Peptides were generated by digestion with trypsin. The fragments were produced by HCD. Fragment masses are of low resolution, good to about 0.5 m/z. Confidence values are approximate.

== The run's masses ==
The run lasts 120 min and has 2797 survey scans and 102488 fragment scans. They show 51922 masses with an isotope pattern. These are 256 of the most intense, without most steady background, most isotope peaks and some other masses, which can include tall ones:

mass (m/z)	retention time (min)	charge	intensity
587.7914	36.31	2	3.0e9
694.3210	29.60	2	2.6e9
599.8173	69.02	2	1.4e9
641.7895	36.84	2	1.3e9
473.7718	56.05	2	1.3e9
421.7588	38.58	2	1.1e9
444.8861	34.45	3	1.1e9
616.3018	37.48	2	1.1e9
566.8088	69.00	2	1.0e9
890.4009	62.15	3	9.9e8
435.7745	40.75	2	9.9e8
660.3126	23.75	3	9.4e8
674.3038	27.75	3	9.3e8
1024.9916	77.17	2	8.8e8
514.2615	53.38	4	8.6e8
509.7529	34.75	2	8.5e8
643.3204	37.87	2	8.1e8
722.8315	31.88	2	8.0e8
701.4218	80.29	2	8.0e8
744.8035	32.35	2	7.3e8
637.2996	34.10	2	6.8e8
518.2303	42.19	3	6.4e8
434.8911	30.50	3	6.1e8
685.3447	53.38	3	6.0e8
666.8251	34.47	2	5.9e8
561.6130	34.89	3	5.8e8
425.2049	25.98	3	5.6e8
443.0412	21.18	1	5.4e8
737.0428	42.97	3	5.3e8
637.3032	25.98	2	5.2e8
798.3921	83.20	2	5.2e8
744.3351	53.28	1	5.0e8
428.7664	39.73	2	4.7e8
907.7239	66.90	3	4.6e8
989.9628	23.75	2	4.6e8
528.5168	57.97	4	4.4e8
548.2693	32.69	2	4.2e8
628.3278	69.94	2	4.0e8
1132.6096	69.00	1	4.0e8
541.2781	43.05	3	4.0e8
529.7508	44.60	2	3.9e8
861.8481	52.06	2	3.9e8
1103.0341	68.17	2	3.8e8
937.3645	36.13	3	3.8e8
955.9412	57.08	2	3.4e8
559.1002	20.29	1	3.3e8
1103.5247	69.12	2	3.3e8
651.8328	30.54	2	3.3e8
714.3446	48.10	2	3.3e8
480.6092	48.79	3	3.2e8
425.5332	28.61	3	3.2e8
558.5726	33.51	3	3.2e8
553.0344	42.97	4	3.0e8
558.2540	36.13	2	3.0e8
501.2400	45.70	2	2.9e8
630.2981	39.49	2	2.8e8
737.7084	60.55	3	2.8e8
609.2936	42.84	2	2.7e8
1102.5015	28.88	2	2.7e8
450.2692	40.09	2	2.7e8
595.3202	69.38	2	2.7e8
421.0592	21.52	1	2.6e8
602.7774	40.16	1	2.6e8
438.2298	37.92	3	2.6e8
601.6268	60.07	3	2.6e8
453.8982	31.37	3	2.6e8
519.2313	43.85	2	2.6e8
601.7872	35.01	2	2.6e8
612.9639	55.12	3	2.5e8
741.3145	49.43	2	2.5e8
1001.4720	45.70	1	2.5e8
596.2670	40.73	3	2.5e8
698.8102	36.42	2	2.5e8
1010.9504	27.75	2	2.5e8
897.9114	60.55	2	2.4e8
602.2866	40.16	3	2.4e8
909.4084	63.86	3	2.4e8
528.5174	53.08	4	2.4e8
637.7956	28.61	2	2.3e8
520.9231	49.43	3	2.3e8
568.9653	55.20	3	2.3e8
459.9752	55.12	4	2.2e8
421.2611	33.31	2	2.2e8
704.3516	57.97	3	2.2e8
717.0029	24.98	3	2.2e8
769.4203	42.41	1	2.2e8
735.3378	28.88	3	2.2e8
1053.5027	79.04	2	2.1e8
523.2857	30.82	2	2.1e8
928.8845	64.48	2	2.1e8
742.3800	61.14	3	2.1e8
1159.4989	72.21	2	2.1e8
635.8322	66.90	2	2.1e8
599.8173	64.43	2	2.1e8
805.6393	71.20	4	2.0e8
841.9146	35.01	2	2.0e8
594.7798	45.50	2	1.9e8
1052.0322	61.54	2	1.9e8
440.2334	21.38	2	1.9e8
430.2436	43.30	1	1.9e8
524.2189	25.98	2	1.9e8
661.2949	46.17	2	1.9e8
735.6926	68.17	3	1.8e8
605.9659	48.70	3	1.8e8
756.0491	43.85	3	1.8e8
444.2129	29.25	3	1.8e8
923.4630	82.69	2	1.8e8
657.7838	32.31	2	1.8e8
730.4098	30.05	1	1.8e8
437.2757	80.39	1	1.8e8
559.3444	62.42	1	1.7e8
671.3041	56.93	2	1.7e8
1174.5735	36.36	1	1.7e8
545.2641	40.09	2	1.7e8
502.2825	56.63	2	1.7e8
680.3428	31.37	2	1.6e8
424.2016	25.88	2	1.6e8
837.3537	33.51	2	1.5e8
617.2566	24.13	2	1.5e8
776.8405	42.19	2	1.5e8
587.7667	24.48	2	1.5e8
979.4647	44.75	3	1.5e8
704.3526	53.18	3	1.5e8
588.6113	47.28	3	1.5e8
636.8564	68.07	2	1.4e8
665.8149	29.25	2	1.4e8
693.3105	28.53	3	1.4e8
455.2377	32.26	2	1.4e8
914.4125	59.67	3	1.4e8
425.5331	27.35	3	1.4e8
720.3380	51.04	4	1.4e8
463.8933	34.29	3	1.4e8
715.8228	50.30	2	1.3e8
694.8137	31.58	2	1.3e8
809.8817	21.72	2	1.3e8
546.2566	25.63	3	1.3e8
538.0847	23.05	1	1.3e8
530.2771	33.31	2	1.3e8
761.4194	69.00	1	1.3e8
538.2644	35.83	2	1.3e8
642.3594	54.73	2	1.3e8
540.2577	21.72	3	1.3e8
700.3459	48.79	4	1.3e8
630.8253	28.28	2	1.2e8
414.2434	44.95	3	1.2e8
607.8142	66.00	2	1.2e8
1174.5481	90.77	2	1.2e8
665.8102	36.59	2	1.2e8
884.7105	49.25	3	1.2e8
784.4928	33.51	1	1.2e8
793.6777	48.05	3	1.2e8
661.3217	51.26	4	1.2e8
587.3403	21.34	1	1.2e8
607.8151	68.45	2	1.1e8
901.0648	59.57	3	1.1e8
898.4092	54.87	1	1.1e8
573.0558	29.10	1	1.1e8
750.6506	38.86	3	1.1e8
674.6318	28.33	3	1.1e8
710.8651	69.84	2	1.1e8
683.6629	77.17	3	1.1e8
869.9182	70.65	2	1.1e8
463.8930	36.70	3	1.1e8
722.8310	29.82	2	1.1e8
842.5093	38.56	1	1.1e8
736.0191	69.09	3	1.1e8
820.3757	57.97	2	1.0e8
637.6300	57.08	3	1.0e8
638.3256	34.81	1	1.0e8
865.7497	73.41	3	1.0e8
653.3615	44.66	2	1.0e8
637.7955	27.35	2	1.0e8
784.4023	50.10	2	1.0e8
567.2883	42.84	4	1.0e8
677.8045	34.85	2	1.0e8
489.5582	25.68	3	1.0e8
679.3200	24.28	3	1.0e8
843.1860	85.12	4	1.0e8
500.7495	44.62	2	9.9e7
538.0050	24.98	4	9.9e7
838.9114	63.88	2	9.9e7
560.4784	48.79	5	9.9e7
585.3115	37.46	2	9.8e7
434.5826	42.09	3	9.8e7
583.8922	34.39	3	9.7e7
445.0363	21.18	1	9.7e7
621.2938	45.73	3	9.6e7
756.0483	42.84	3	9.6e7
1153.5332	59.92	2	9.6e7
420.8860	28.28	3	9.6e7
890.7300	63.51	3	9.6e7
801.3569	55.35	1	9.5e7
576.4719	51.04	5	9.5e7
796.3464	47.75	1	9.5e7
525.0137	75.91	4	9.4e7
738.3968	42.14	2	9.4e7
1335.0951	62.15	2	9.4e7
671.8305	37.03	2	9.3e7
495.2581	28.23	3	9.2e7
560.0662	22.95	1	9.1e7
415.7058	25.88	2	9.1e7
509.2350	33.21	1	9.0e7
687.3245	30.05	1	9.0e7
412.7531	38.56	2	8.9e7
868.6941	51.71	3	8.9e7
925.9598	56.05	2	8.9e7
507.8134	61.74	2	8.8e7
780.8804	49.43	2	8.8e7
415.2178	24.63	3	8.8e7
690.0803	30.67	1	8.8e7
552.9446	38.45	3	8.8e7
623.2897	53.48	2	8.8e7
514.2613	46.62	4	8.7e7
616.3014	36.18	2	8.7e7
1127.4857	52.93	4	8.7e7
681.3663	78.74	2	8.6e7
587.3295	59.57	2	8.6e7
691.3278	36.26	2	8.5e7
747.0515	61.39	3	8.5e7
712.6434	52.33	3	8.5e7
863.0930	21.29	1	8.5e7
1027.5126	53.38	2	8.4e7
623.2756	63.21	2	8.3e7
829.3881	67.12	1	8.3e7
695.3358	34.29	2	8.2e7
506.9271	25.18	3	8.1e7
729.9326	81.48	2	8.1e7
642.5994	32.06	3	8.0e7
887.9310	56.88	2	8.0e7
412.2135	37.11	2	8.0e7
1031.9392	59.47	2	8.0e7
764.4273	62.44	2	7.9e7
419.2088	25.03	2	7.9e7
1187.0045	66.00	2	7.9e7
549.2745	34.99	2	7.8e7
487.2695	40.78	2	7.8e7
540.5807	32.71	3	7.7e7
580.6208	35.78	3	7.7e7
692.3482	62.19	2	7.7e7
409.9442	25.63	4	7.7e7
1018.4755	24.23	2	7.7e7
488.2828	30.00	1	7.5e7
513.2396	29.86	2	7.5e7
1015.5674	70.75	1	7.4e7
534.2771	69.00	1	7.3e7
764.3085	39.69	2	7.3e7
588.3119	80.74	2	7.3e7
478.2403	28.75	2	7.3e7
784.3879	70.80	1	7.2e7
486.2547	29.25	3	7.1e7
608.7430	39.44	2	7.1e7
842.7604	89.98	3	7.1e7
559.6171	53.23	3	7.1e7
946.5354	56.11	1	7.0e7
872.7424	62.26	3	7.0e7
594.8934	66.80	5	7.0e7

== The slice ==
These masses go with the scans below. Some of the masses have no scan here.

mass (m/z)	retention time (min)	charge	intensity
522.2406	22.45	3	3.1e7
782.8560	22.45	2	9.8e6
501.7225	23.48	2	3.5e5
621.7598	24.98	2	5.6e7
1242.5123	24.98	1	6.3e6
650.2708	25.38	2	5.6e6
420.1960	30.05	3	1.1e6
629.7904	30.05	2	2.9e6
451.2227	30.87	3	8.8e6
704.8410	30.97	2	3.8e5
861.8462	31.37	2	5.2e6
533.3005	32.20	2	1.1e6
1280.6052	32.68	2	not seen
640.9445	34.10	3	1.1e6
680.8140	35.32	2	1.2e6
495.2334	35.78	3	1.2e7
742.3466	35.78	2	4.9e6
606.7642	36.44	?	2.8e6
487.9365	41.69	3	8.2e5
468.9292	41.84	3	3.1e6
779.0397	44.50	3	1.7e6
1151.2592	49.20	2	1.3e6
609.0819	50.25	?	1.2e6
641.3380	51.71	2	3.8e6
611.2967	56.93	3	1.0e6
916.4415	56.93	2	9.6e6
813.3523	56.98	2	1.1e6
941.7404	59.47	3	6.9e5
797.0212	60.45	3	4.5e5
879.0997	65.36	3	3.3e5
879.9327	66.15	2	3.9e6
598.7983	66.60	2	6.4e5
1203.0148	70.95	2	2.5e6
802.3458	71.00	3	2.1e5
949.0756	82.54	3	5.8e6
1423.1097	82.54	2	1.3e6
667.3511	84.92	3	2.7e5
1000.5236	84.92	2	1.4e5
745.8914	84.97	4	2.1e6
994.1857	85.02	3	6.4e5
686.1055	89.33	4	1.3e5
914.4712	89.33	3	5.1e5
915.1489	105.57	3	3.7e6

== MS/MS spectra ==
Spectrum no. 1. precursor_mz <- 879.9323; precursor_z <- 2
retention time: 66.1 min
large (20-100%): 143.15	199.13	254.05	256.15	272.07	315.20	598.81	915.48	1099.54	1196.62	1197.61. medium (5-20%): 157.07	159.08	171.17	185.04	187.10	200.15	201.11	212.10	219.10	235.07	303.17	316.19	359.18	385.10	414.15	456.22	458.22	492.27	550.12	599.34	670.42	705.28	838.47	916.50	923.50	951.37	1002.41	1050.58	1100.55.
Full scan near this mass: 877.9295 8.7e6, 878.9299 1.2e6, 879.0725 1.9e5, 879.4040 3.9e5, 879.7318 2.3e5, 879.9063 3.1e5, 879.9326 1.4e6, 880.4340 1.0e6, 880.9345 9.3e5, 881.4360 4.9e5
Best hit: ALSMC(+57.02)PPSPLGC(+57.02)ELVK - 99%
Fragment annotation: 359.18 -> y3; 705.28 -> y6; 915.48 -> y8; 458.22 -> y8 2+; 1002.41 -> y9; 1099.54 -> y10; 550.12 -> y10 2+; 1196.62 -> y11; 598.81 -> y11 2+; 185.04 -> b2; 272.07 -> b3; 254.05 -> b3-H2O; 385.10 -> b4-H2O; 157.07 -> a2; 916.50 -> y8 isotope; 1100.55 -> y10 isotope; 1197.61 -> y11 isotope

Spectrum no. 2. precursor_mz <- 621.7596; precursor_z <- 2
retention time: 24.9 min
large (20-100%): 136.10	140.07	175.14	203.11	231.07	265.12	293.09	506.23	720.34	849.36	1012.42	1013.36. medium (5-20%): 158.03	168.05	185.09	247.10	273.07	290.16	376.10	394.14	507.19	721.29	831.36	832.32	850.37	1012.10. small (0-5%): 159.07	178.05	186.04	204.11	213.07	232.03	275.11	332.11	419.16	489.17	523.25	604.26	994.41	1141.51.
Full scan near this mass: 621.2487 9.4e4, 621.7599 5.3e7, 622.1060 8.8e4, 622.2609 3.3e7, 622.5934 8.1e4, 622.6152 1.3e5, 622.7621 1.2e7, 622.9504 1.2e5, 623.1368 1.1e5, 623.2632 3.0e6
Best hit: TEYEVDSEDR - 99%
Fragment annotation: 175.14 -> y1; 290.16 -> y2; 419.16 -> y3; 506.23 -> y4; 720.34 -> y6; 849.36 -> y7; 1012.42 -> y8; 1141.51 -> y9; 231.07 -> b2; 394.14 -> b3; 523.25 -> b4; 158.03 -> y1-NH3; 273.07 -> y2-NH3; 489.17 -> y4-NH3; 831.36 -> y7-H2O; 994.41 -> y8-H2O; 213.07 -> b2-H2O; 376.10 -> b3-H2O; 203.11 -> a2; 136.10 -> immonium Y; 507.19 -> y4 isotope; 721.29 -> y6 isotope; 850.37 -> y7 isotope; 1013.36 -> y8 isotope

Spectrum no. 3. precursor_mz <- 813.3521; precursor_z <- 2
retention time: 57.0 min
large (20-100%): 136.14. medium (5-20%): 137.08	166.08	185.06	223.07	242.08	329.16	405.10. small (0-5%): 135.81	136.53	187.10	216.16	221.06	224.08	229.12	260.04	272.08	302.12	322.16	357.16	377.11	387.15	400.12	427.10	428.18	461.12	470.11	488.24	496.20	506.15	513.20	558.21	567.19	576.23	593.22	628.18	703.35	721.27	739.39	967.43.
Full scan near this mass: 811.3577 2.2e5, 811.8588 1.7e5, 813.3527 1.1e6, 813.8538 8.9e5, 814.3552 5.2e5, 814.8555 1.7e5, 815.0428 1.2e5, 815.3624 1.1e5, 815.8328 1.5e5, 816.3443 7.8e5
Best hit: YGTTTSQLDADGSYF - 90%
Fragment annotation: 166.08 -> y1; 329.16 -> y2; 221.06 -> b2; 322.16 -> b3; 739.39 -> b7; 967.43 -> b9; 405.10 -> b4-H2O; 506.15 -> b5-H2O; 593.22 -> b6-H2O; 721.27 -> b7-H2O; 496.20 -> a5

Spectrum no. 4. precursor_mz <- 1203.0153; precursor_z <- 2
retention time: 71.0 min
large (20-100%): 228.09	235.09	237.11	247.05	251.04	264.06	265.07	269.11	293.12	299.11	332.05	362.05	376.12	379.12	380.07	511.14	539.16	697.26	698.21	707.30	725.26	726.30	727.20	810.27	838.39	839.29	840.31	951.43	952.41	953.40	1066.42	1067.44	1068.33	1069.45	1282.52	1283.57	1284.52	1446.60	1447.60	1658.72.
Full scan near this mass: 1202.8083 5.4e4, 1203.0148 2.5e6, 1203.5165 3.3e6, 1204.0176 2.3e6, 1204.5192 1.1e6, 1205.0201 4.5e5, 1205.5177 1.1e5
Best hit: GNDDHWIIDTDYETYAVQYS - 90%
Fragment annotation: 539.16 -> b5; 725.26 -> b6; 838.39 -> b7; 951.43 -> b8; 1066.42 -> b9; 1282.52 -> b11; 251.04 -> y2-H2O; 379.12 -> y3-H2O; 707.30 -> b6-H2O; 1658.72 -> b14-NH3; 511.14 -> a5; 697.26 -> a6; 810.27 -> a7; 269.11 -> y2 or b3-H2O

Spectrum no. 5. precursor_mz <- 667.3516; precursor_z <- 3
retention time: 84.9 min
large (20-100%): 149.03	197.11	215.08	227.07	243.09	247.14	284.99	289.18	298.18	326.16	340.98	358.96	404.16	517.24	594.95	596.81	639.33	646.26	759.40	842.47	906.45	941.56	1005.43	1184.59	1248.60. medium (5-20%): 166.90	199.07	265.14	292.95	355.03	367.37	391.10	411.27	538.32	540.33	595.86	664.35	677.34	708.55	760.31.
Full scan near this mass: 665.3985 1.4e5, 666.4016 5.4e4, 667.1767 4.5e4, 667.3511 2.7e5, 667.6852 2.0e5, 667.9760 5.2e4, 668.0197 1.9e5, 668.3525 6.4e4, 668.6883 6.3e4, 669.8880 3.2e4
Best hit: ELAPEVIGSVVM(+15.99)LEIDNR - 99%
Fragment annotation: 289.18 -> y2; 404.16 -> y3; 517.24 -> y4; 646.26 -> y5; 759.40 -> y6; 906.45 -> y7; 1005.43 -> y8; 1248.60 -> y11; 243.09 -> b2; 411.27 -> b4; 540.33 -> b5; 639.33 -> b6; 215.08 -> a2; 760.31 -> y6 isotope

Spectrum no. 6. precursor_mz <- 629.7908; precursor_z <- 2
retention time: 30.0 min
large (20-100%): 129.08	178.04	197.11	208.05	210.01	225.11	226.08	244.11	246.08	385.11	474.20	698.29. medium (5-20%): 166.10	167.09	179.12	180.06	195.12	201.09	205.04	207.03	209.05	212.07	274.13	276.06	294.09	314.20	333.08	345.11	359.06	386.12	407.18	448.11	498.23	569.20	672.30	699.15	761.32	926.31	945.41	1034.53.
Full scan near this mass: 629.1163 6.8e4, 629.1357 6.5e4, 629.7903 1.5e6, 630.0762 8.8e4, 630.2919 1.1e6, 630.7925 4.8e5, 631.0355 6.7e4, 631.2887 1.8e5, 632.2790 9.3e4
Best hit: SHC(+57.02)IAEIDKDA - 99%
Fragment annotation: 205.04 -> y2; 333.08 -> y3; 448.11 -> y4; 761.32 -> y7; 1034.53 -> y9; 225.11 -> b2; 385.11 -> b3; 498.23 -> b4; 569.20 -> b5; 698.29 -> b6; 926.31 -> b8; 672.30 -> y6-H2O; 207.03 -> b2-H2O; 208.05 -> b2-NH3; 197.11 -> a2; 386.12 -> b3 isotope; 699.15 -> b6 isotope

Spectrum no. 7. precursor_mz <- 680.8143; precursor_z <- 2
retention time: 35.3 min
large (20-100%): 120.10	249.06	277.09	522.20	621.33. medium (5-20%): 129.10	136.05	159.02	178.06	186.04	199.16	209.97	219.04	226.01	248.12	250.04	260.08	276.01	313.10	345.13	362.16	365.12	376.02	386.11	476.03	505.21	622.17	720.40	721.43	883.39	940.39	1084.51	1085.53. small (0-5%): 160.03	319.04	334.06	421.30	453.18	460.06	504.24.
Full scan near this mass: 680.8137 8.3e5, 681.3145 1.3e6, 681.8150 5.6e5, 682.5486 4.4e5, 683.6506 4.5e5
Best hit: FEGSGYVVC(+57.02)NTK - 99%
Fragment annotation: 248.12 -> y2; 362.16 -> y3; 522.20 -> y4; 621.33 -> y5; 720.40 -> y6; 883.39 -> y7; 940.39 -> y8; 1084.51 -> y10; 277.09 -> b2; 334.06 -> b3; 129.10 -> y1-H2O; 345.13 -> y3-NH3; 504.24 -> y4-H2O; 505.21 -> y4-NH3; 260.08 -> b2-NH3; 460.06 -> b5-H2O; 249.06 -> a2; 136.05 -> immonium Y; 622.17 -> y5 isotope; 721.43 -> y6 isotope

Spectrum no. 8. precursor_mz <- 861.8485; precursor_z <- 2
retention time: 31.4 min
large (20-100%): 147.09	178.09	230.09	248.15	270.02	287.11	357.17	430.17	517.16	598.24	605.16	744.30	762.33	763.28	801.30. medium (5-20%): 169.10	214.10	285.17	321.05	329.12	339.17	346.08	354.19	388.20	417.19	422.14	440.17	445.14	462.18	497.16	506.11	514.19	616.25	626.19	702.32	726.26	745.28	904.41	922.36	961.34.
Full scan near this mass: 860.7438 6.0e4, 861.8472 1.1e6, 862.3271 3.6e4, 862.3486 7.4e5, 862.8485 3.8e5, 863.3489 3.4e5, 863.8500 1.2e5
Best hit: VGGAC(+57.02)C(+57.02)PVC(+57.02)PGDSTGTQ - 99%
Fragment annotation: 147.09 -> y1; 248.15 -> y2; 762.33 -> y8; 922.36 -> y9; 214.10 -> b3; 285.17 -> b4; 445.14 -> b5; 605.16 -> b6; 702.32 -> b7; 801.30 -> b8; 961.34 -> b9; 230.09 -> y2-H2O; 287.11 -> y3-H2O; 388.20 -> y4-H2O; 744.30 -> y8-H2O; 417.19 -> a5; 763.28 -> y8 isotope

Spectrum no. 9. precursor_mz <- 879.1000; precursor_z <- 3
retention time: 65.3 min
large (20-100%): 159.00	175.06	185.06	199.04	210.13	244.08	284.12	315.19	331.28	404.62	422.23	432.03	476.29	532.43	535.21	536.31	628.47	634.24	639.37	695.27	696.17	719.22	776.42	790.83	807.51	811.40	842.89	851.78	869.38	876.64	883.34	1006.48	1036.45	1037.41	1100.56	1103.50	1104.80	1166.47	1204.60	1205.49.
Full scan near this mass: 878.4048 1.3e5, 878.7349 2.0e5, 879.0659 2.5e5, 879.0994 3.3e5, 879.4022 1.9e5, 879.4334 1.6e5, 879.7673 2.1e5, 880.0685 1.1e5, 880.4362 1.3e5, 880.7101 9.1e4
Best hit: SPVFLYEDH(+57.02)TGKPAPEDYPLFR - 30%; else SPVFLYEDHTGK(+57.02)PAPEDYPLFR - 5%; else anything else - 65%
The doubt is over which residue is modified.
Fragment annotation (first sequence): 175.06 -> y1; 532.43 -> y4; 695.27 -> y5; 1036.45 -> y8; 1204.60 -> y10; 842.89 -> y14 2+; 1103.50 -> y18 2+; 185.06 -> b2; 284.12 -> b3; 476.29 -> b8 2+; 696.17 -> y5 isotope; 1205.49 -> y10 isotope

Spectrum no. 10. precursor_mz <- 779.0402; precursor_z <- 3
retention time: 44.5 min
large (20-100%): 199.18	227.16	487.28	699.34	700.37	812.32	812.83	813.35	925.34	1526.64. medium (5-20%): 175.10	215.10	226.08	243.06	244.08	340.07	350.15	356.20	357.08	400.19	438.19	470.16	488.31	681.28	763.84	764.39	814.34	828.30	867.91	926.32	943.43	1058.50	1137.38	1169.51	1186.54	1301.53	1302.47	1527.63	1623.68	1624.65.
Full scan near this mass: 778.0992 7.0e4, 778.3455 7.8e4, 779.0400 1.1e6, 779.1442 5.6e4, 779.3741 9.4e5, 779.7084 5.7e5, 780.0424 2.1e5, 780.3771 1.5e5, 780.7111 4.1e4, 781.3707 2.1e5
Best hit: LLELDQPPQDQDEDPDSPKR - 99%
Fragment annotation: 175.10 -> y1; 400.19 -> y3; 487.28 -> y4; 699.34 -> y6; 350.15 -> y6 2+; 943.43 -> y8; 1058.50 -> y9; 1186.54 -> y10; 1301.53 -> y11; 1526.64 -> y13; 763.84 -> y13 2+; 1623.68 -> y14; 812.32 -> y14 2+; 227.16 -> b2; 356.20 -> b3; 470.16 -> y4-NH3; 681.28 -> y6-H2O; 1169.51 -> y10-NH3; 199.18 -> a2; 488.31 -> y4 isotope; 700.37 -> y6 isotope; 1302.47 -> y11 isotope; 1527.63 -> y13 isotope; 1624.65 -> y14 isotope

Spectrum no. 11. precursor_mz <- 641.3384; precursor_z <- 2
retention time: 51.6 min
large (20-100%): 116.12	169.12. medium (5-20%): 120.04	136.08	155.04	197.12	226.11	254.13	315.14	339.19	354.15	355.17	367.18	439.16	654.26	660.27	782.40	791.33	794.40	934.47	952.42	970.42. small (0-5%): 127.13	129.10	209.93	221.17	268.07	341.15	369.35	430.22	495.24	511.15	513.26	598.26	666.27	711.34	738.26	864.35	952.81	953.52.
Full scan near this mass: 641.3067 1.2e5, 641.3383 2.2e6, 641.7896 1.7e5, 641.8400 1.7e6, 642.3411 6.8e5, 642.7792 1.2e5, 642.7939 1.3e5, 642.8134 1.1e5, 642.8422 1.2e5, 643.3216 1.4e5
Best hit: LGPVSAEGTTGPVP - 99%
Fragment annotation: 116.12 -> y1; 369.35 -> y4; 268.07 -> b3; 367.18 -> b4; 654.26 -> b7; 711.34 -> b8; 970.42 -> b11; 197.12 -> y2-H2O; 794.40 -> b9-H2O; 952.42 -> b11-H2O; 339.19 -> a4

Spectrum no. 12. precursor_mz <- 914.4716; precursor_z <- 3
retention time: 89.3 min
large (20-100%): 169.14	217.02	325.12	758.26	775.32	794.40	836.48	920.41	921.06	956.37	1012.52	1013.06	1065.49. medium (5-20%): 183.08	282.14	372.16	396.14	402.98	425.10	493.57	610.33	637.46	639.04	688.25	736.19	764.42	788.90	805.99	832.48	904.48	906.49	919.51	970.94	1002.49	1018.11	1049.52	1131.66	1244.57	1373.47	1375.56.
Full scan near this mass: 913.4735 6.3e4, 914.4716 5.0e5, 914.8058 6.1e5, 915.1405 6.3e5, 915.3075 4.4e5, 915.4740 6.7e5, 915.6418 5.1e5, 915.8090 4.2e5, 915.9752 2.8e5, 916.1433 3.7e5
Best hit: APLPNLEALHQVEIELSEHALTTDT - 90%
Fragment annotation: 758.26 -> y7; 169.14 -> b2; 282.14 -> b3; 919.51 -> b9; 836.48 -> b23 3+; 217.02 -> y2-H2O; 956.37 -> y9-H2O

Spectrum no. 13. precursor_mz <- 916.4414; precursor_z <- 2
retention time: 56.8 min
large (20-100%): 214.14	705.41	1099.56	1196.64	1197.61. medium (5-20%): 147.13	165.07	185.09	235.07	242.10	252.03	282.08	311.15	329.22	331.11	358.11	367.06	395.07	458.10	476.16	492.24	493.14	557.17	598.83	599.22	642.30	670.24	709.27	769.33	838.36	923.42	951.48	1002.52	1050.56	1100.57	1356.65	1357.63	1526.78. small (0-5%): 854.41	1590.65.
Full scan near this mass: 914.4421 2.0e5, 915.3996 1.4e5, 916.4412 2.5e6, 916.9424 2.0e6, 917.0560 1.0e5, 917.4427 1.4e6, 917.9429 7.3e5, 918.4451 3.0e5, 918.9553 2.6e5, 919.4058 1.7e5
Against scan 1, the neutral mass is about 73.02 Da heavier. Recurring here: that scan's y6, y9, y10, y11 and y11 2+.
Best hit: (+57.02)-ALSM(+15.99)C(+57.02)PPSPLGC(+57.02)ELVK - 70%; else anything else - 30%
Fragment annotation: 147.13 -> y1; 705.41 -> y6; 1002.52 -> y9; 1099.56 -> y10; 1196.64 -> y11; 598.83 -> y11 2+; 1356.65 -> y12; 1590.65 -> y14; 242.10 -> b2; 329.22 -> b3; 476.16 -> b4; 311.15 -> b3-H2O; 458.10 -> b4-H2O; 214.14 -> a2; 1100.57 -> y10 isotope; 1197.61 -> y11 isotope; 1357.63 -> y12 isotope

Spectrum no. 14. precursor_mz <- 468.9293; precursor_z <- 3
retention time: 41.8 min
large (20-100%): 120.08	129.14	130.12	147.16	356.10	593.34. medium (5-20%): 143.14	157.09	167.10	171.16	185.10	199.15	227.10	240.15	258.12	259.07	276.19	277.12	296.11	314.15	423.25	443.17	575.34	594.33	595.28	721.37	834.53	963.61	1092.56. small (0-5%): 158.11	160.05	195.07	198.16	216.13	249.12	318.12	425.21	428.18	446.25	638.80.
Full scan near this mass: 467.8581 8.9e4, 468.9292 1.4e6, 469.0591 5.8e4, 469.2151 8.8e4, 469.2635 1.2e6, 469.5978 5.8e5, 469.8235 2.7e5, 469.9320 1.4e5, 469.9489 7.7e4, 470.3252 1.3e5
Best hit: KSPEELKGIFEK - 99%
Fragment annotation: 147.16 -> y1; 276.19 -> y2; 423.25 -> y3; 593.34 -> y5; 721.37 -> y6; 834.53 -> y7; 963.61 -> y8; 1092.56 -> y9; 595.28 -> y10 2+; 638.80 -> y11 2+; 216.13 -> b2; 157.09 -> b3 2+; 129.14 -> y1-H2O; 258.12 -> y2-H2O; 575.34 -> y5-H2O; 198.16 -> b2-H2O; 199.15 -> b2-NH3; 296.11 -> b3-NH3; 425.21 -> b4-NH3; 120.08 -> immonium F; 594.33 -> y5 isotope

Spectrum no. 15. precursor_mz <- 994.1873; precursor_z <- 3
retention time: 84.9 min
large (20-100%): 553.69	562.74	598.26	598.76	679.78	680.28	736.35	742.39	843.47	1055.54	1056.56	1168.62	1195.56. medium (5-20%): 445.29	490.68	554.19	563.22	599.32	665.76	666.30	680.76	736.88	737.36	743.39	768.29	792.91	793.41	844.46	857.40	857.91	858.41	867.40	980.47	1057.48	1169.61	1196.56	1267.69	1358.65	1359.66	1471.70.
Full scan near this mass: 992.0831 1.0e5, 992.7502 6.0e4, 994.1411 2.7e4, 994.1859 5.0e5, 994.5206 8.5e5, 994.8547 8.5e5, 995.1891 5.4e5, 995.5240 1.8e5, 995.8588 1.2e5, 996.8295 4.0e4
Best hit: HRDFPDVLSGAYIIEVIPDTPAEAGGLK - 60%; else HRDFPDVISGAYIIEVIPDTPAEAGGLK - 35%
The sequence fits with Ile and with Leu.
Fragment annotation (first sequence): 445.29 -> y5; 742.39 -> y8; 843.47 -> y9; 1055.54 -> y11; 1168.62 -> y12; 1267.69 -> y13; 768.29 -> b6; 867.40 -> b7; 980.47 -> b8; 490.68 -> b8 2+; 562.74 -> b10 2+; 1195.56 -> b11; 598.26 -> b11 2+; 1358.65 -> b12; 679.78 -> b12 2+; 1471.70 -> b13; 736.35 -> b13 2+; 793.41 -> b14 2+; 857.91 -> b15 2+; 743.39 -> y8 isotope; 844.46 -> y9 isotope; 1056.56 -> y11 isotope; 1169.61 -> y12 isotope; 1196.56 -> b11 isotope; 1359.66 -> b12 isotope

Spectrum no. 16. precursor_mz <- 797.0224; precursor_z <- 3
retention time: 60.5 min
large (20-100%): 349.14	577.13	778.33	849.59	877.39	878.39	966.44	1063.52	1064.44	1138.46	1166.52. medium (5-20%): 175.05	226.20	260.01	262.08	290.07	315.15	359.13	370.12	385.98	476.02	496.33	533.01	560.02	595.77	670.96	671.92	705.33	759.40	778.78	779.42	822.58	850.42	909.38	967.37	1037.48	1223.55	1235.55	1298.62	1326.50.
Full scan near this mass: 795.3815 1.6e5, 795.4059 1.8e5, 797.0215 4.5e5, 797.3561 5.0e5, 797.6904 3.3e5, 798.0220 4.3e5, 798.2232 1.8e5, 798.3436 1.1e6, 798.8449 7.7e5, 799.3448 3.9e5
Best hit: C(+39.99)VPRPGGAVC(+57.02)EC(+57.02)PGGFQLDSSR - 70%; else anything else - 30%
Fragment annotation: 175.05 -> y1; 262.08 -> y2; 349.14 -> y3; 577.13 -> y5; 705.33 -> y6; 909.38 -> y8; 966.44 -> y9; 1063.52 -> y10; 1223.55 -> y11; 496.33 -> b4; 778.33 -> b8; 877.39 -> b9; 1037.48 -> b10; 1166.52 -> b11; 1326.50 -> b12; 878.39 -> b9 isotope; 967.37 -> y9 isotope

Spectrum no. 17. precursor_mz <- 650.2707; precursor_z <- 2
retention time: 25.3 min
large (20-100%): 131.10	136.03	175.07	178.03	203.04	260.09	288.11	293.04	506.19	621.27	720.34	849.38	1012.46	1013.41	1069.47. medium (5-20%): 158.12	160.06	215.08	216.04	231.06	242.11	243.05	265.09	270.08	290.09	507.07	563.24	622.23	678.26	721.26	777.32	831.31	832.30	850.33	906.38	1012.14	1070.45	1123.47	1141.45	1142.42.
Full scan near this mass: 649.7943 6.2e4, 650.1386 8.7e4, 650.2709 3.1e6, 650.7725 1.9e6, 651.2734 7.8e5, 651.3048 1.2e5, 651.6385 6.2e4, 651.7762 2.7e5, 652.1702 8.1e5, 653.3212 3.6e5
Relative to scan 2, this peptide measures about 57.02 Da heavier. Recurring here: scan 2's y1, y2, y4, y6, y7, y8 and y9. Moved by the same mass: that scan's b2 to 288.11.
Best hit: (+57.02)-TEYEVDSEDR - 60%; else TE(+57.02)YEVDSEDR - 10%; else anything else - 30%
The doubt is over which residue is modified.
Fragment annotation (first sequence): 175.07 -> y1; 290.09 -> y2; 506.19 -> y4; 621.27 -> y5; 720.34 -> y6; 849.38 -> y7; 1012.46 -> y8; 1141.45 -> y9; 288.11 -> b2; 158.12 -> y1-NH3; 831.31 -> y7-H2O; 1123.47 -> y9-H2O; 270.08 -> b2-H2O; 131.10 -> a1; 260.09 -> a2; 136.03 -> immonium Y; 507.07 -> y4 isotope; 622.23 -> y5 isotope; 721.26 -> y6 isotope; 850.33 -> y7 isotope; 1013.41 -> y8 isotope; 1142.42 -> y9 isotope

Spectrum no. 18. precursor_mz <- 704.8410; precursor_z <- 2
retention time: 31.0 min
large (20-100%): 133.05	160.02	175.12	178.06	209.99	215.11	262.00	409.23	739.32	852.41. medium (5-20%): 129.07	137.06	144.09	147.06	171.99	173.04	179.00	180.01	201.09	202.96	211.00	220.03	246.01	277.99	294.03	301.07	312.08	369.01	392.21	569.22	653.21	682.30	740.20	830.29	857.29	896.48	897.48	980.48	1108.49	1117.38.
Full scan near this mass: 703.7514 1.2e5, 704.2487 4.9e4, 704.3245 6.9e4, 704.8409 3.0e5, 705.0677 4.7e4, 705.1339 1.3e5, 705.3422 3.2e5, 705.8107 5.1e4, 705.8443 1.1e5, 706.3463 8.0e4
Best hit: (+57.02)-GGEQQLGLC(+57.02)PHR - 55%; else GGE(+57.02)QQLGLC(+57.02)PHR - 10%; else anything else - 35%
The doubt is over which residue is modified.
Fragment annotation (first sequence): 175.12 -> y1; 312.08 -> y2; 409.23 -> y3; 569.22 -> y4; 682.30 -> y5; 739.32 -> y6; 852.41 -> y7; 980.48 -> y8; 1108.49 -> y9; 171.99 -> b2; 301.07 -> b3; 392.21 -> y3-NH3; 653.21 -> b6-NH3; 144.09 -> a2; 740.20 -> y6 isotope

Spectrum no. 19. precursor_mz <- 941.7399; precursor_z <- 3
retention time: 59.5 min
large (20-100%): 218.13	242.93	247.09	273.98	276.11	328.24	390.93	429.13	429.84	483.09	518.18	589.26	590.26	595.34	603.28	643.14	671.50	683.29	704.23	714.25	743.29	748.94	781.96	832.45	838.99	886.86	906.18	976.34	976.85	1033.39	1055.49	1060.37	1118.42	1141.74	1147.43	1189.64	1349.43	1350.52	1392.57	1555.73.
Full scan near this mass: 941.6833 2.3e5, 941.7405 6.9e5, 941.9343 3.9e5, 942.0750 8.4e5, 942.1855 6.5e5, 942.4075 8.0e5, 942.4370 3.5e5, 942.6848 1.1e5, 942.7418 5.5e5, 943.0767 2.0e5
Best hit: VC(+57.02)DNGNVLC(+57.02)DDVIC(+57.02)DELKDC(+57.02)PNAK - 90%
Fragment annotation: 218.13 -> y2; 429.13 -> y4; 589.26 -> y5; 704.23 -> y6; 832.45 -> y7; 1189.64 -> y10; 595.34 -> y10 2+; 1349.43 -> y11; 838.99 -> y14 2+; 976.34 -> y16 2+; 1033.39 -> y17 2+; 1147.43 -> b10; 1060.37 -> b18 2+; 1118.42 -> b19 2+; 518.18 -> a5; 683.29 -> y17-H2O 3+ or y17-NH3 3+; 1350.52 -> y11 isotope

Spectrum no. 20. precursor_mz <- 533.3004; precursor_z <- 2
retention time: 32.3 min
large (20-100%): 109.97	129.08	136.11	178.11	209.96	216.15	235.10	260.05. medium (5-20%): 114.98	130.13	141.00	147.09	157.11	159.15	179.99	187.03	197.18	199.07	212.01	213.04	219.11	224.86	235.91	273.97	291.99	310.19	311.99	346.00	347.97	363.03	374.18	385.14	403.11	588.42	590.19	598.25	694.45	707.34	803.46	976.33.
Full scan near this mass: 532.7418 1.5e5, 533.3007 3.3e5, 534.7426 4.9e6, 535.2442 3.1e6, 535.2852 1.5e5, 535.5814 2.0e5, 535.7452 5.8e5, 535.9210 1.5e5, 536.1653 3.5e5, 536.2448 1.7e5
Best hit: unknown

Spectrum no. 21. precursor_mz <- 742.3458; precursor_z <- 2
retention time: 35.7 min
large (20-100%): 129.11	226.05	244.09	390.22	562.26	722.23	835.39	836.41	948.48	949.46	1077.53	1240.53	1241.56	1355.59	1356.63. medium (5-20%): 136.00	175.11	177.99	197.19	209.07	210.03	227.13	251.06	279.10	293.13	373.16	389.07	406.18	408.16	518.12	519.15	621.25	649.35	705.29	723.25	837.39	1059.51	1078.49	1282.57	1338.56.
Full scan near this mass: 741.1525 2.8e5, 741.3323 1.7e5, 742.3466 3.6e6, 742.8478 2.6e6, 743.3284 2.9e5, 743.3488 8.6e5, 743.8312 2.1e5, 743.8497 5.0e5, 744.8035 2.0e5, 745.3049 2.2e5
Best hit: KDYELLC(+57.02)GDNTR - 99%
Fragment annotation: 175.11 -> y1; 390.22 -> y3; 562.26 -> y5; 722.23 -> y6; 835.39 -> y7; 948.48 -> y8; 1077.53 -> y9; 1240.53 -> y10; 1355.59 -> y11; 244.09 -> b2; 649.35 -> b5; 373.16 -> y3-NH3; 705.29 -> y6-NH3; 1059.51 -> y9-H2O; 1338.56 -> y11-NH3; 226.05 -> b2-H2O; 389.07 -> b3-H2O; 518.12 -> b4-H2O; 519.15 -> b4-NH3; 621.25 -> a5 or y10 2+; 136.00 -> immonium Y; 723.25 -> y6 isotope; 836.41 -> y7 isotope; 949.46 -> y8 isotope; 1078.49 -> y9 isotope; 1241.56 -> y10 isotope; 1356.63 -> y11 isotope

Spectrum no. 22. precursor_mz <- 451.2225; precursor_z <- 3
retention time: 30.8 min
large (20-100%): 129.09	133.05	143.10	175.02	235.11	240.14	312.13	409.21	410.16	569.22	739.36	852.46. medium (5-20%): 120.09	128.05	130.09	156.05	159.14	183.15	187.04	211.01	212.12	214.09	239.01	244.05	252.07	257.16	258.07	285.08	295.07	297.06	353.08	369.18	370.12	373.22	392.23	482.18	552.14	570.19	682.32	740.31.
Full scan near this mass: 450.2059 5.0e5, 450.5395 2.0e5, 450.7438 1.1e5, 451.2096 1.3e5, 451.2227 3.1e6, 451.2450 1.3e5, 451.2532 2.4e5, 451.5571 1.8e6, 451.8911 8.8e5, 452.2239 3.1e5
Best hit: GGEQQLGLC(+57.02)PHR - 99%
Fragment annotation: 175.02 -> y1; 312.13 -> y2; 409.21 -> y3; 569.22 -> y4; 682.32 -> y5; 739.36 -> y6; 370.12 -> y6 2+; 852.46 -> y7; 244.05 -> b3; 482.18 -> b5-H2O; 285.08 -> y4 2+ or y7 3+; 392.23 -> b8 2+ or y3-NH3; 410.16 -> y3 isotope; 570.19 -> y4 isotope; 740.31 -> y6 isotope

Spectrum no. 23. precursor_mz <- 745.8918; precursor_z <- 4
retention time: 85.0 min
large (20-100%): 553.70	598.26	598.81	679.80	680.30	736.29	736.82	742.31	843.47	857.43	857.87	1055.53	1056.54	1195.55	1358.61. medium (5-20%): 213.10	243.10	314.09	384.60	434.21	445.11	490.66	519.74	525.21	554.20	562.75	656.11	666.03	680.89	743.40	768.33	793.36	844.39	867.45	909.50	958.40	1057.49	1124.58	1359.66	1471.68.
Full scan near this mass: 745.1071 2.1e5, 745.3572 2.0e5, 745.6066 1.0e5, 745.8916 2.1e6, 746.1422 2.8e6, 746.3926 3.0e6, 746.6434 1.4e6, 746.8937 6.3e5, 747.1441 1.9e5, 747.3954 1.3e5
Best hit: HRDFPDVLSGAYIIEVIPDTPAEAGGLK - 60%; else HRDFPDVISGAYIIEVIPDTPAEAGGLK - 35%
The sequence fits with Ile and with Leu.
Fragment annotation (first sequence): 445.11 -> y5; 742.31 -> y8; 843.47 -> y9; 958.40 -> y10; 1055.53 -> y11; 768.33 -> b6; 384.60 -> b6 2+; 867.45 -> b7; 434.21 -> b7 2+; 490.66 -> b8 2+; 1124.58 -> b10; 562.75 -> b10 2+; 1195.55 -> b11; 598.26 -> b11 2+; 1358.61 -> b12; 679.80 -> b12 2+; 1471.68 -> b13; 736.82 -> b13 2+; 793.36 -> b14 2+; 857.87 -> b15 2+; 243.10 -> y2-NH3; 743.40 -> y8 isotope; 844.39 -> y9 isotope; 1056.54 -> y11 isotope; 1359.66 -> b12 isotope

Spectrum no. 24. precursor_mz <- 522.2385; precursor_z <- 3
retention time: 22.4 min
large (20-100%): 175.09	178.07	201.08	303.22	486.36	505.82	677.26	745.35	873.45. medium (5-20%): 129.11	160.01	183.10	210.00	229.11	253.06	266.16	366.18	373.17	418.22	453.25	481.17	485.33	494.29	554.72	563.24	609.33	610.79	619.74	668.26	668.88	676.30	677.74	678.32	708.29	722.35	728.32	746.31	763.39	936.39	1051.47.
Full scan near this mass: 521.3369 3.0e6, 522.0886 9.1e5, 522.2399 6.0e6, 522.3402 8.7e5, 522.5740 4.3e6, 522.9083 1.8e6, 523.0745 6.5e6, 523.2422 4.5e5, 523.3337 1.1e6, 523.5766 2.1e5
Best hit: LDLDHKS(+79.97)EEDKR - 98%
Fragment annotation: 175.09 -> y1; 303.22 -> y2; 418.22 -> y3; 210.00 -> y3 2+; 676.30 -> y5; 486.36 -> y7 2+; 554.72 -> y8 2+; 668.88 -> y10 2+; 229.11 -> b2; 722.35 -> b6; 745.35 -> y6-H3PO4; 373.17 -> y6-H3PO4 2+; 873.45 -> y7-H3PO4; 505.82 -> y8-H3PO4 2+; 563.24 -> y9-H3PO4 2+; 619.74 -> y10-H3PO4 2+; 677.26 -> y11-H3PO4 2+; 201.08 -> a2; 746.31 -> y6-H3PO4 isotope

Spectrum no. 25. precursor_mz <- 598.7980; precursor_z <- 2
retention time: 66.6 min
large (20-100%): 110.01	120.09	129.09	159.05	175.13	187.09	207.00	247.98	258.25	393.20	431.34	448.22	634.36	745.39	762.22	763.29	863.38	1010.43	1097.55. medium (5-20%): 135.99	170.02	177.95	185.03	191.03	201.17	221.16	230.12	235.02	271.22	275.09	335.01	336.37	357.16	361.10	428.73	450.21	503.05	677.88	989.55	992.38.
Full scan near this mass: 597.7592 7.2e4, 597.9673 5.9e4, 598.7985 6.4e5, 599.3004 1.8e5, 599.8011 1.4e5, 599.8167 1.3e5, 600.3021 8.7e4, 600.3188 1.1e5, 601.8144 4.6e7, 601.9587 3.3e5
Best hit: VSFTQWLC(+57.02)R - 99%
Fragment annotation: 175.13 -> y1; 335.01 -> y2; 448.22 -> y3; 634.36 -> y4; 762.22 -> y5; 863.38 -> y6; 1010.43 -> y7; 1097.55 -> y8; 187.09 -> b2; 745.39 -> y5-NH3; 992.38 -> y7-H2O; 170.02 -> b2-NH3; 120.09 -> immonium F

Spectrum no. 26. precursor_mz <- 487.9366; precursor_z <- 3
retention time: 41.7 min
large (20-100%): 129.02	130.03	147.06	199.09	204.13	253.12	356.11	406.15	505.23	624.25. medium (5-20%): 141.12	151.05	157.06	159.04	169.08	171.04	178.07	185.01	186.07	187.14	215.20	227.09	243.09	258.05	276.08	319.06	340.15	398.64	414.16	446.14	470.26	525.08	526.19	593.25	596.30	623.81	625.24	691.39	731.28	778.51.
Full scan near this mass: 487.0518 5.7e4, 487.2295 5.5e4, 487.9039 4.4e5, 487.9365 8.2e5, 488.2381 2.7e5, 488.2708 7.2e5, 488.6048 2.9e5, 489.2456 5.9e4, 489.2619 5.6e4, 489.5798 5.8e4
Compared with scan 14, this peptide measures about 57.02 Da heavier. Recurring here: scan 14's b3 2+, y1, y2 and y5. Moved by the same mass, divided by the ion's charge: scan 14's y6 to 778.51, y10 2+ to 624.25.
Best hit: KSPEELK(+57.02)GIFEK - 65%; else anything else - 35%
Fragment annotation: 147.06 -> y1; 276.08 -> y2; 593.25 -> y5; 778.51 -> y6; 446.14 -> y7 2+; 624.25 -> y10 2+; 157.06 -> b3 2+; 129.02 -> y1-H2O; 258.05 -> y2-H2O; 406.15 -> y3-NH3; 199.09 -> b2-NH3

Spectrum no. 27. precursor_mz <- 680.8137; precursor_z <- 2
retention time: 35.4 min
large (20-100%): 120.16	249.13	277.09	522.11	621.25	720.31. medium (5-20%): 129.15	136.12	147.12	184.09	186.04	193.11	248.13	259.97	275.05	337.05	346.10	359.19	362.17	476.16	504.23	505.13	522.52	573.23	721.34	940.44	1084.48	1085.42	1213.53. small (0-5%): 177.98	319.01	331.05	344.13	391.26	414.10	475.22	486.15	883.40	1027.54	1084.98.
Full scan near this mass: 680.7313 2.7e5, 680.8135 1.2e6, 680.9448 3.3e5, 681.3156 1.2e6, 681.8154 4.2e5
The same precursor as scan 7 and at about the same time. Recurring here: scan 7's y2, y3, y4, y5, y6, y7, y8 and y10.
Best hit: FEGSGYVVC(+57.02)NTK - 99%
Fragment annotation: 147.12 -> y1; 248.13 -> y2; 362.17 -> y3; 522.11 -> y4; 621.25 -> y5; 720.31 -> y6; 883.40 -> y7; 940.44 -> y8; 1027.54 -> y9; 1084.48 -> y10; 1213.53 -> y11; 277.09 -> b2; 129.15 -> y1-H2O; 344.13 -> y3-H2O; 504.23 -> y4-H2O; 505.13 -> y4-NH3; 249.13 -> a2; 136.12 -> immonium Y; 721.34 -> y6 isotope

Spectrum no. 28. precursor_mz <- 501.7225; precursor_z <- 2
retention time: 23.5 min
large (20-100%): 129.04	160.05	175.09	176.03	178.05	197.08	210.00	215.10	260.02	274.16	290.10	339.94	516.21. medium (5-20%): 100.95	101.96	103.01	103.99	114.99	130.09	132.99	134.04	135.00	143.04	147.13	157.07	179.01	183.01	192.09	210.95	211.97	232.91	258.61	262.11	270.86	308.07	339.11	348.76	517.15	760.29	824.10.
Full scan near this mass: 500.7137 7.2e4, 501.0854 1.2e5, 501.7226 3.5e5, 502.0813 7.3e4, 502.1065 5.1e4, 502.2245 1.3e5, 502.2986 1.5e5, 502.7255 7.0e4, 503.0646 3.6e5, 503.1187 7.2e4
Best hit: EIEDPEDR - 65%; else anything else - 35%
Fragment annotation: 175.09 -> y1; 290.10 -> y2; 516.21 -> y4; 258.61 -> y4 2+; 760.29 -> y6; 157.07 -> y1-H2O; 101.96 -> a1; 215.10 -> a2; 517.15 -> y4 isotope

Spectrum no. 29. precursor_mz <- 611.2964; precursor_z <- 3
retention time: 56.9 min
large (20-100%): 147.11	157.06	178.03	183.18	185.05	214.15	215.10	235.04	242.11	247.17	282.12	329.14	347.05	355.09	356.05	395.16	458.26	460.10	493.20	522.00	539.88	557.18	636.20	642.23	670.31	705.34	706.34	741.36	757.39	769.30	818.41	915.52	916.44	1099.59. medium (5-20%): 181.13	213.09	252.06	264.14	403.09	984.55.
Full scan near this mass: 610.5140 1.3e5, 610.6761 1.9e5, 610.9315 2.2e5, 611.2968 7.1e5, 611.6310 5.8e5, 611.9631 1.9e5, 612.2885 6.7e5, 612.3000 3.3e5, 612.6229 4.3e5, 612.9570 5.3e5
Against scan 1, the neutral mass is about 73.02 Da heavier. Shared peaks include scan 1's y6, y8, y8 2+ and y10.
Best hit: (+57.02)-ALSM(+15.99)C(+57.02)PPSPLGC(+57.02)ELVK - 65%; else anything else - 35%
Fragment annotation: 147.11 -> y1; 705.34 -> y6; 818.41 -> y7; 915.52 -> y8; 458.26 -> y8 2+; 1099.59 -> y10; 242.11 -> b2; 329.14 -> b3; 636.20 -> b5; 214.15 -> a2; 493.20 -> y9-NH3 2+ or y9-H2O 2+; 670.31 -> y12-NH3 2+ or y12-H2O 2+; 706.34 -> y6 isotope; 916.44 -> y8 isotope

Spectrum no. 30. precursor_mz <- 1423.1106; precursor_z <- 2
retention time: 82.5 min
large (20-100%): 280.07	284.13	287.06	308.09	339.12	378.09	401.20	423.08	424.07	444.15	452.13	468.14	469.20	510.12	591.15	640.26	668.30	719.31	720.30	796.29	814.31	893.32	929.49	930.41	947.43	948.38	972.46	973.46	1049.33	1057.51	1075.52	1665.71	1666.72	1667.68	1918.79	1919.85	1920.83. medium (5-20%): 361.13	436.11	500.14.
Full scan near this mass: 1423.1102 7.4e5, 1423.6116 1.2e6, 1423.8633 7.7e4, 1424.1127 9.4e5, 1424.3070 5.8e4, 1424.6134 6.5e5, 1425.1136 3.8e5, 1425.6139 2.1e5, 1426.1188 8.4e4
Best hit: GC(+57.02)C(+57.02)FDSSIPGVPWC(+57.02)FKPLQEAEC(+57.02)T - 90%
Fragment annotation: 280.07 -> y2; 947.43 -> y8; 1075.52 -> y9; 1665.71 -> y13; 1918.79 -> y16; 378.09 -> b3; 640.26 -> b5; 814.31 -> b7; 591.15 -> y5-H2O; 719.31 -> y6-H2O; 929.49 -> y8-H2O; 1057.51 -> y9-H2O; 796.29 -> b7-H2O; 720.30 -> y6-H2O isotope; 948.38 -> y8 isotope

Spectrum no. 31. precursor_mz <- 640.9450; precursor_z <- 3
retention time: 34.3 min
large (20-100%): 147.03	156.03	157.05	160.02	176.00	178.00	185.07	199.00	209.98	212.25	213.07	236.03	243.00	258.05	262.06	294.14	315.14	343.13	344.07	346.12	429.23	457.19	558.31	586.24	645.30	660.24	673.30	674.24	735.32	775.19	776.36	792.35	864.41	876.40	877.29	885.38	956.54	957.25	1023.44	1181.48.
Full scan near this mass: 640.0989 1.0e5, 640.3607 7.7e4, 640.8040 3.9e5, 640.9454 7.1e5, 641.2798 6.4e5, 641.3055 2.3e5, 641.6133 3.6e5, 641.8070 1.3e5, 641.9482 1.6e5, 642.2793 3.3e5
Best hit: RSNVESPDATEEDFTSH - 99%
Fragment annotation: 156.03 -> y1; 243.00 -> y2; 344.07 -> y3; 735.32 -> y6; 864.41 -> y7; 457.19 -> b4; 586.24 -> b5; 294.14 -> b5 2+; 673.30 -> b6; 885.38 -> b8; 956.54 -> b9; 674.24 -> b6 isotope

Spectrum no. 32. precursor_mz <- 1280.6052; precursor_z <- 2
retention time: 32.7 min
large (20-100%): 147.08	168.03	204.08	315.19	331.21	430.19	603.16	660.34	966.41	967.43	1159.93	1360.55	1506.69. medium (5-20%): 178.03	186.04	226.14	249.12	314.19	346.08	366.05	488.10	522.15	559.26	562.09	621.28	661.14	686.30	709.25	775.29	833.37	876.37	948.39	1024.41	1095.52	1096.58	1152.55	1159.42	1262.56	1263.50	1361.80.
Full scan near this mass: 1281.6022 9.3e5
Best hit: LEPQNSVSSEETDDNKQNTLPSK - 60%; else anything else - 40%
Fragment annotation: 147.08 -> y1; 331.21 -> y3; 1360.55 -> y12; 1159.93 -> y21 2+; 314.19 -> y3-NH3; 621.28 -> y11-H2O 2+

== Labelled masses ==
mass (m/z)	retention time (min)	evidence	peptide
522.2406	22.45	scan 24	LDLDHKS(+79.97)EEDKR
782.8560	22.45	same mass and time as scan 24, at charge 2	LDLDHKS(+79.97)EEDKR
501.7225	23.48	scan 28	EIEDPEDR (uncertain)
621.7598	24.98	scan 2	TEYEVDSEDR
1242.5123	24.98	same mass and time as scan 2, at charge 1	TEYEVDSEDR
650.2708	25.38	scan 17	(+57.02)-TEYEVDSEDR (uncertain)
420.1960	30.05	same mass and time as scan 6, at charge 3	SHC(+57.02)IAEIDKDA
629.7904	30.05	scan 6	SHC(+57.02)IAEIDKDA
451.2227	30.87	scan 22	GGEQQLGLC(+57.02)PHR
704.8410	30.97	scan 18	(+57.02)-GGEQQLGLC(+57.02)PHR (uncertain)
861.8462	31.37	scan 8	VGGAC(+57.02)C(+57.02)PVC(+57.02)PGDSTGTQ
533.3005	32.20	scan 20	unknown
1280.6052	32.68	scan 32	LEPQNSVSSEETDDNKQNTLPSK (uncertain)
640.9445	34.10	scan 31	RSNVESPDATEEDFTSH
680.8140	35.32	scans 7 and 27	FEGSGYVVC(+57.02)NTK
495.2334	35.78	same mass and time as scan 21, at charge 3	KDYELLC(+57.02)GDNTR
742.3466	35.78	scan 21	KDYELLC(+57.02)GDNTR
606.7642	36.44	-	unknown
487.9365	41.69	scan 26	KSPEELK(+57.02)GIFEK (uncertain)
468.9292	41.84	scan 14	KSPEELKGIFEK
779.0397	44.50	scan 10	LLELDQPPQDQDEDPDSPKR
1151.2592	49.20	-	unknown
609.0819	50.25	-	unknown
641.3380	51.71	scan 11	LGPVSAEGTTGPVP
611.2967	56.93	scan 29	(+57.02)-ALSM(+15.99)C(+57.02)PPSPLGC(+57.02)ELVK (uncertain)
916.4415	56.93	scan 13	(+57.02)-ALSM(+15.99)C(+57.02)PPSPLGC(+57.02)ELVK (uncertain)
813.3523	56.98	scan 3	YGTTTSQLDADGSYF
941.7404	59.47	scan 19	VC(+57.02)DNGNVLC(+57.02)DDVIC(+57.02)DELKDC(+57.02)PNAK
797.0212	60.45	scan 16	C(+39.99)VPRPGGAVC(+57.02)EC(+57.02)PGGFQLDSSR (uncertain)
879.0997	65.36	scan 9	SPVFLYEDH(+57.02)TGKPAPEDYPLFR (only a guess)
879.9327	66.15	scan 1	ALSMC(+57.02)PPSPLGC(+57.02)ELVK
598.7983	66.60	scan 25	VSFTQWLC(+57.02)R
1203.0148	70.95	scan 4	GNDDHWIIDTDYETYAVQYS
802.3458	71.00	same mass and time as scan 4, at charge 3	GNDDHWIIDTDYETYAVQYS
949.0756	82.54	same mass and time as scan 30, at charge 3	GC(+57.02)C(+57.02)FDSSIPGVPWC(+57.02)FKPLQEAEC(+57.02)T
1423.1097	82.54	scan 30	GC(+57.02)C(+57.02)FDSSIPGVPWC(+57.02)FKPLQEAEC(+57.02)T
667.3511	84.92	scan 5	ELAPEVIGSVVM(+15.99)LEIDNR
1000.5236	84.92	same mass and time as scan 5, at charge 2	ELAPEVIGSVVM(+15.99)LEIDNR
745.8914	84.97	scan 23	HRDFPDVLSGAYIIEVIPDTPAEAGGLK (I or L uncertain)
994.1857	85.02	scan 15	HRDFPDVLSGAYIIEVIPDTPAEAGGLK (I or L uncertain)
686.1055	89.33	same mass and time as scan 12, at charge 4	APLPNLEALHQVEIELSEHALTTDT
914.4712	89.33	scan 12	APLPNLEALHQVEIELSEHALTTDT
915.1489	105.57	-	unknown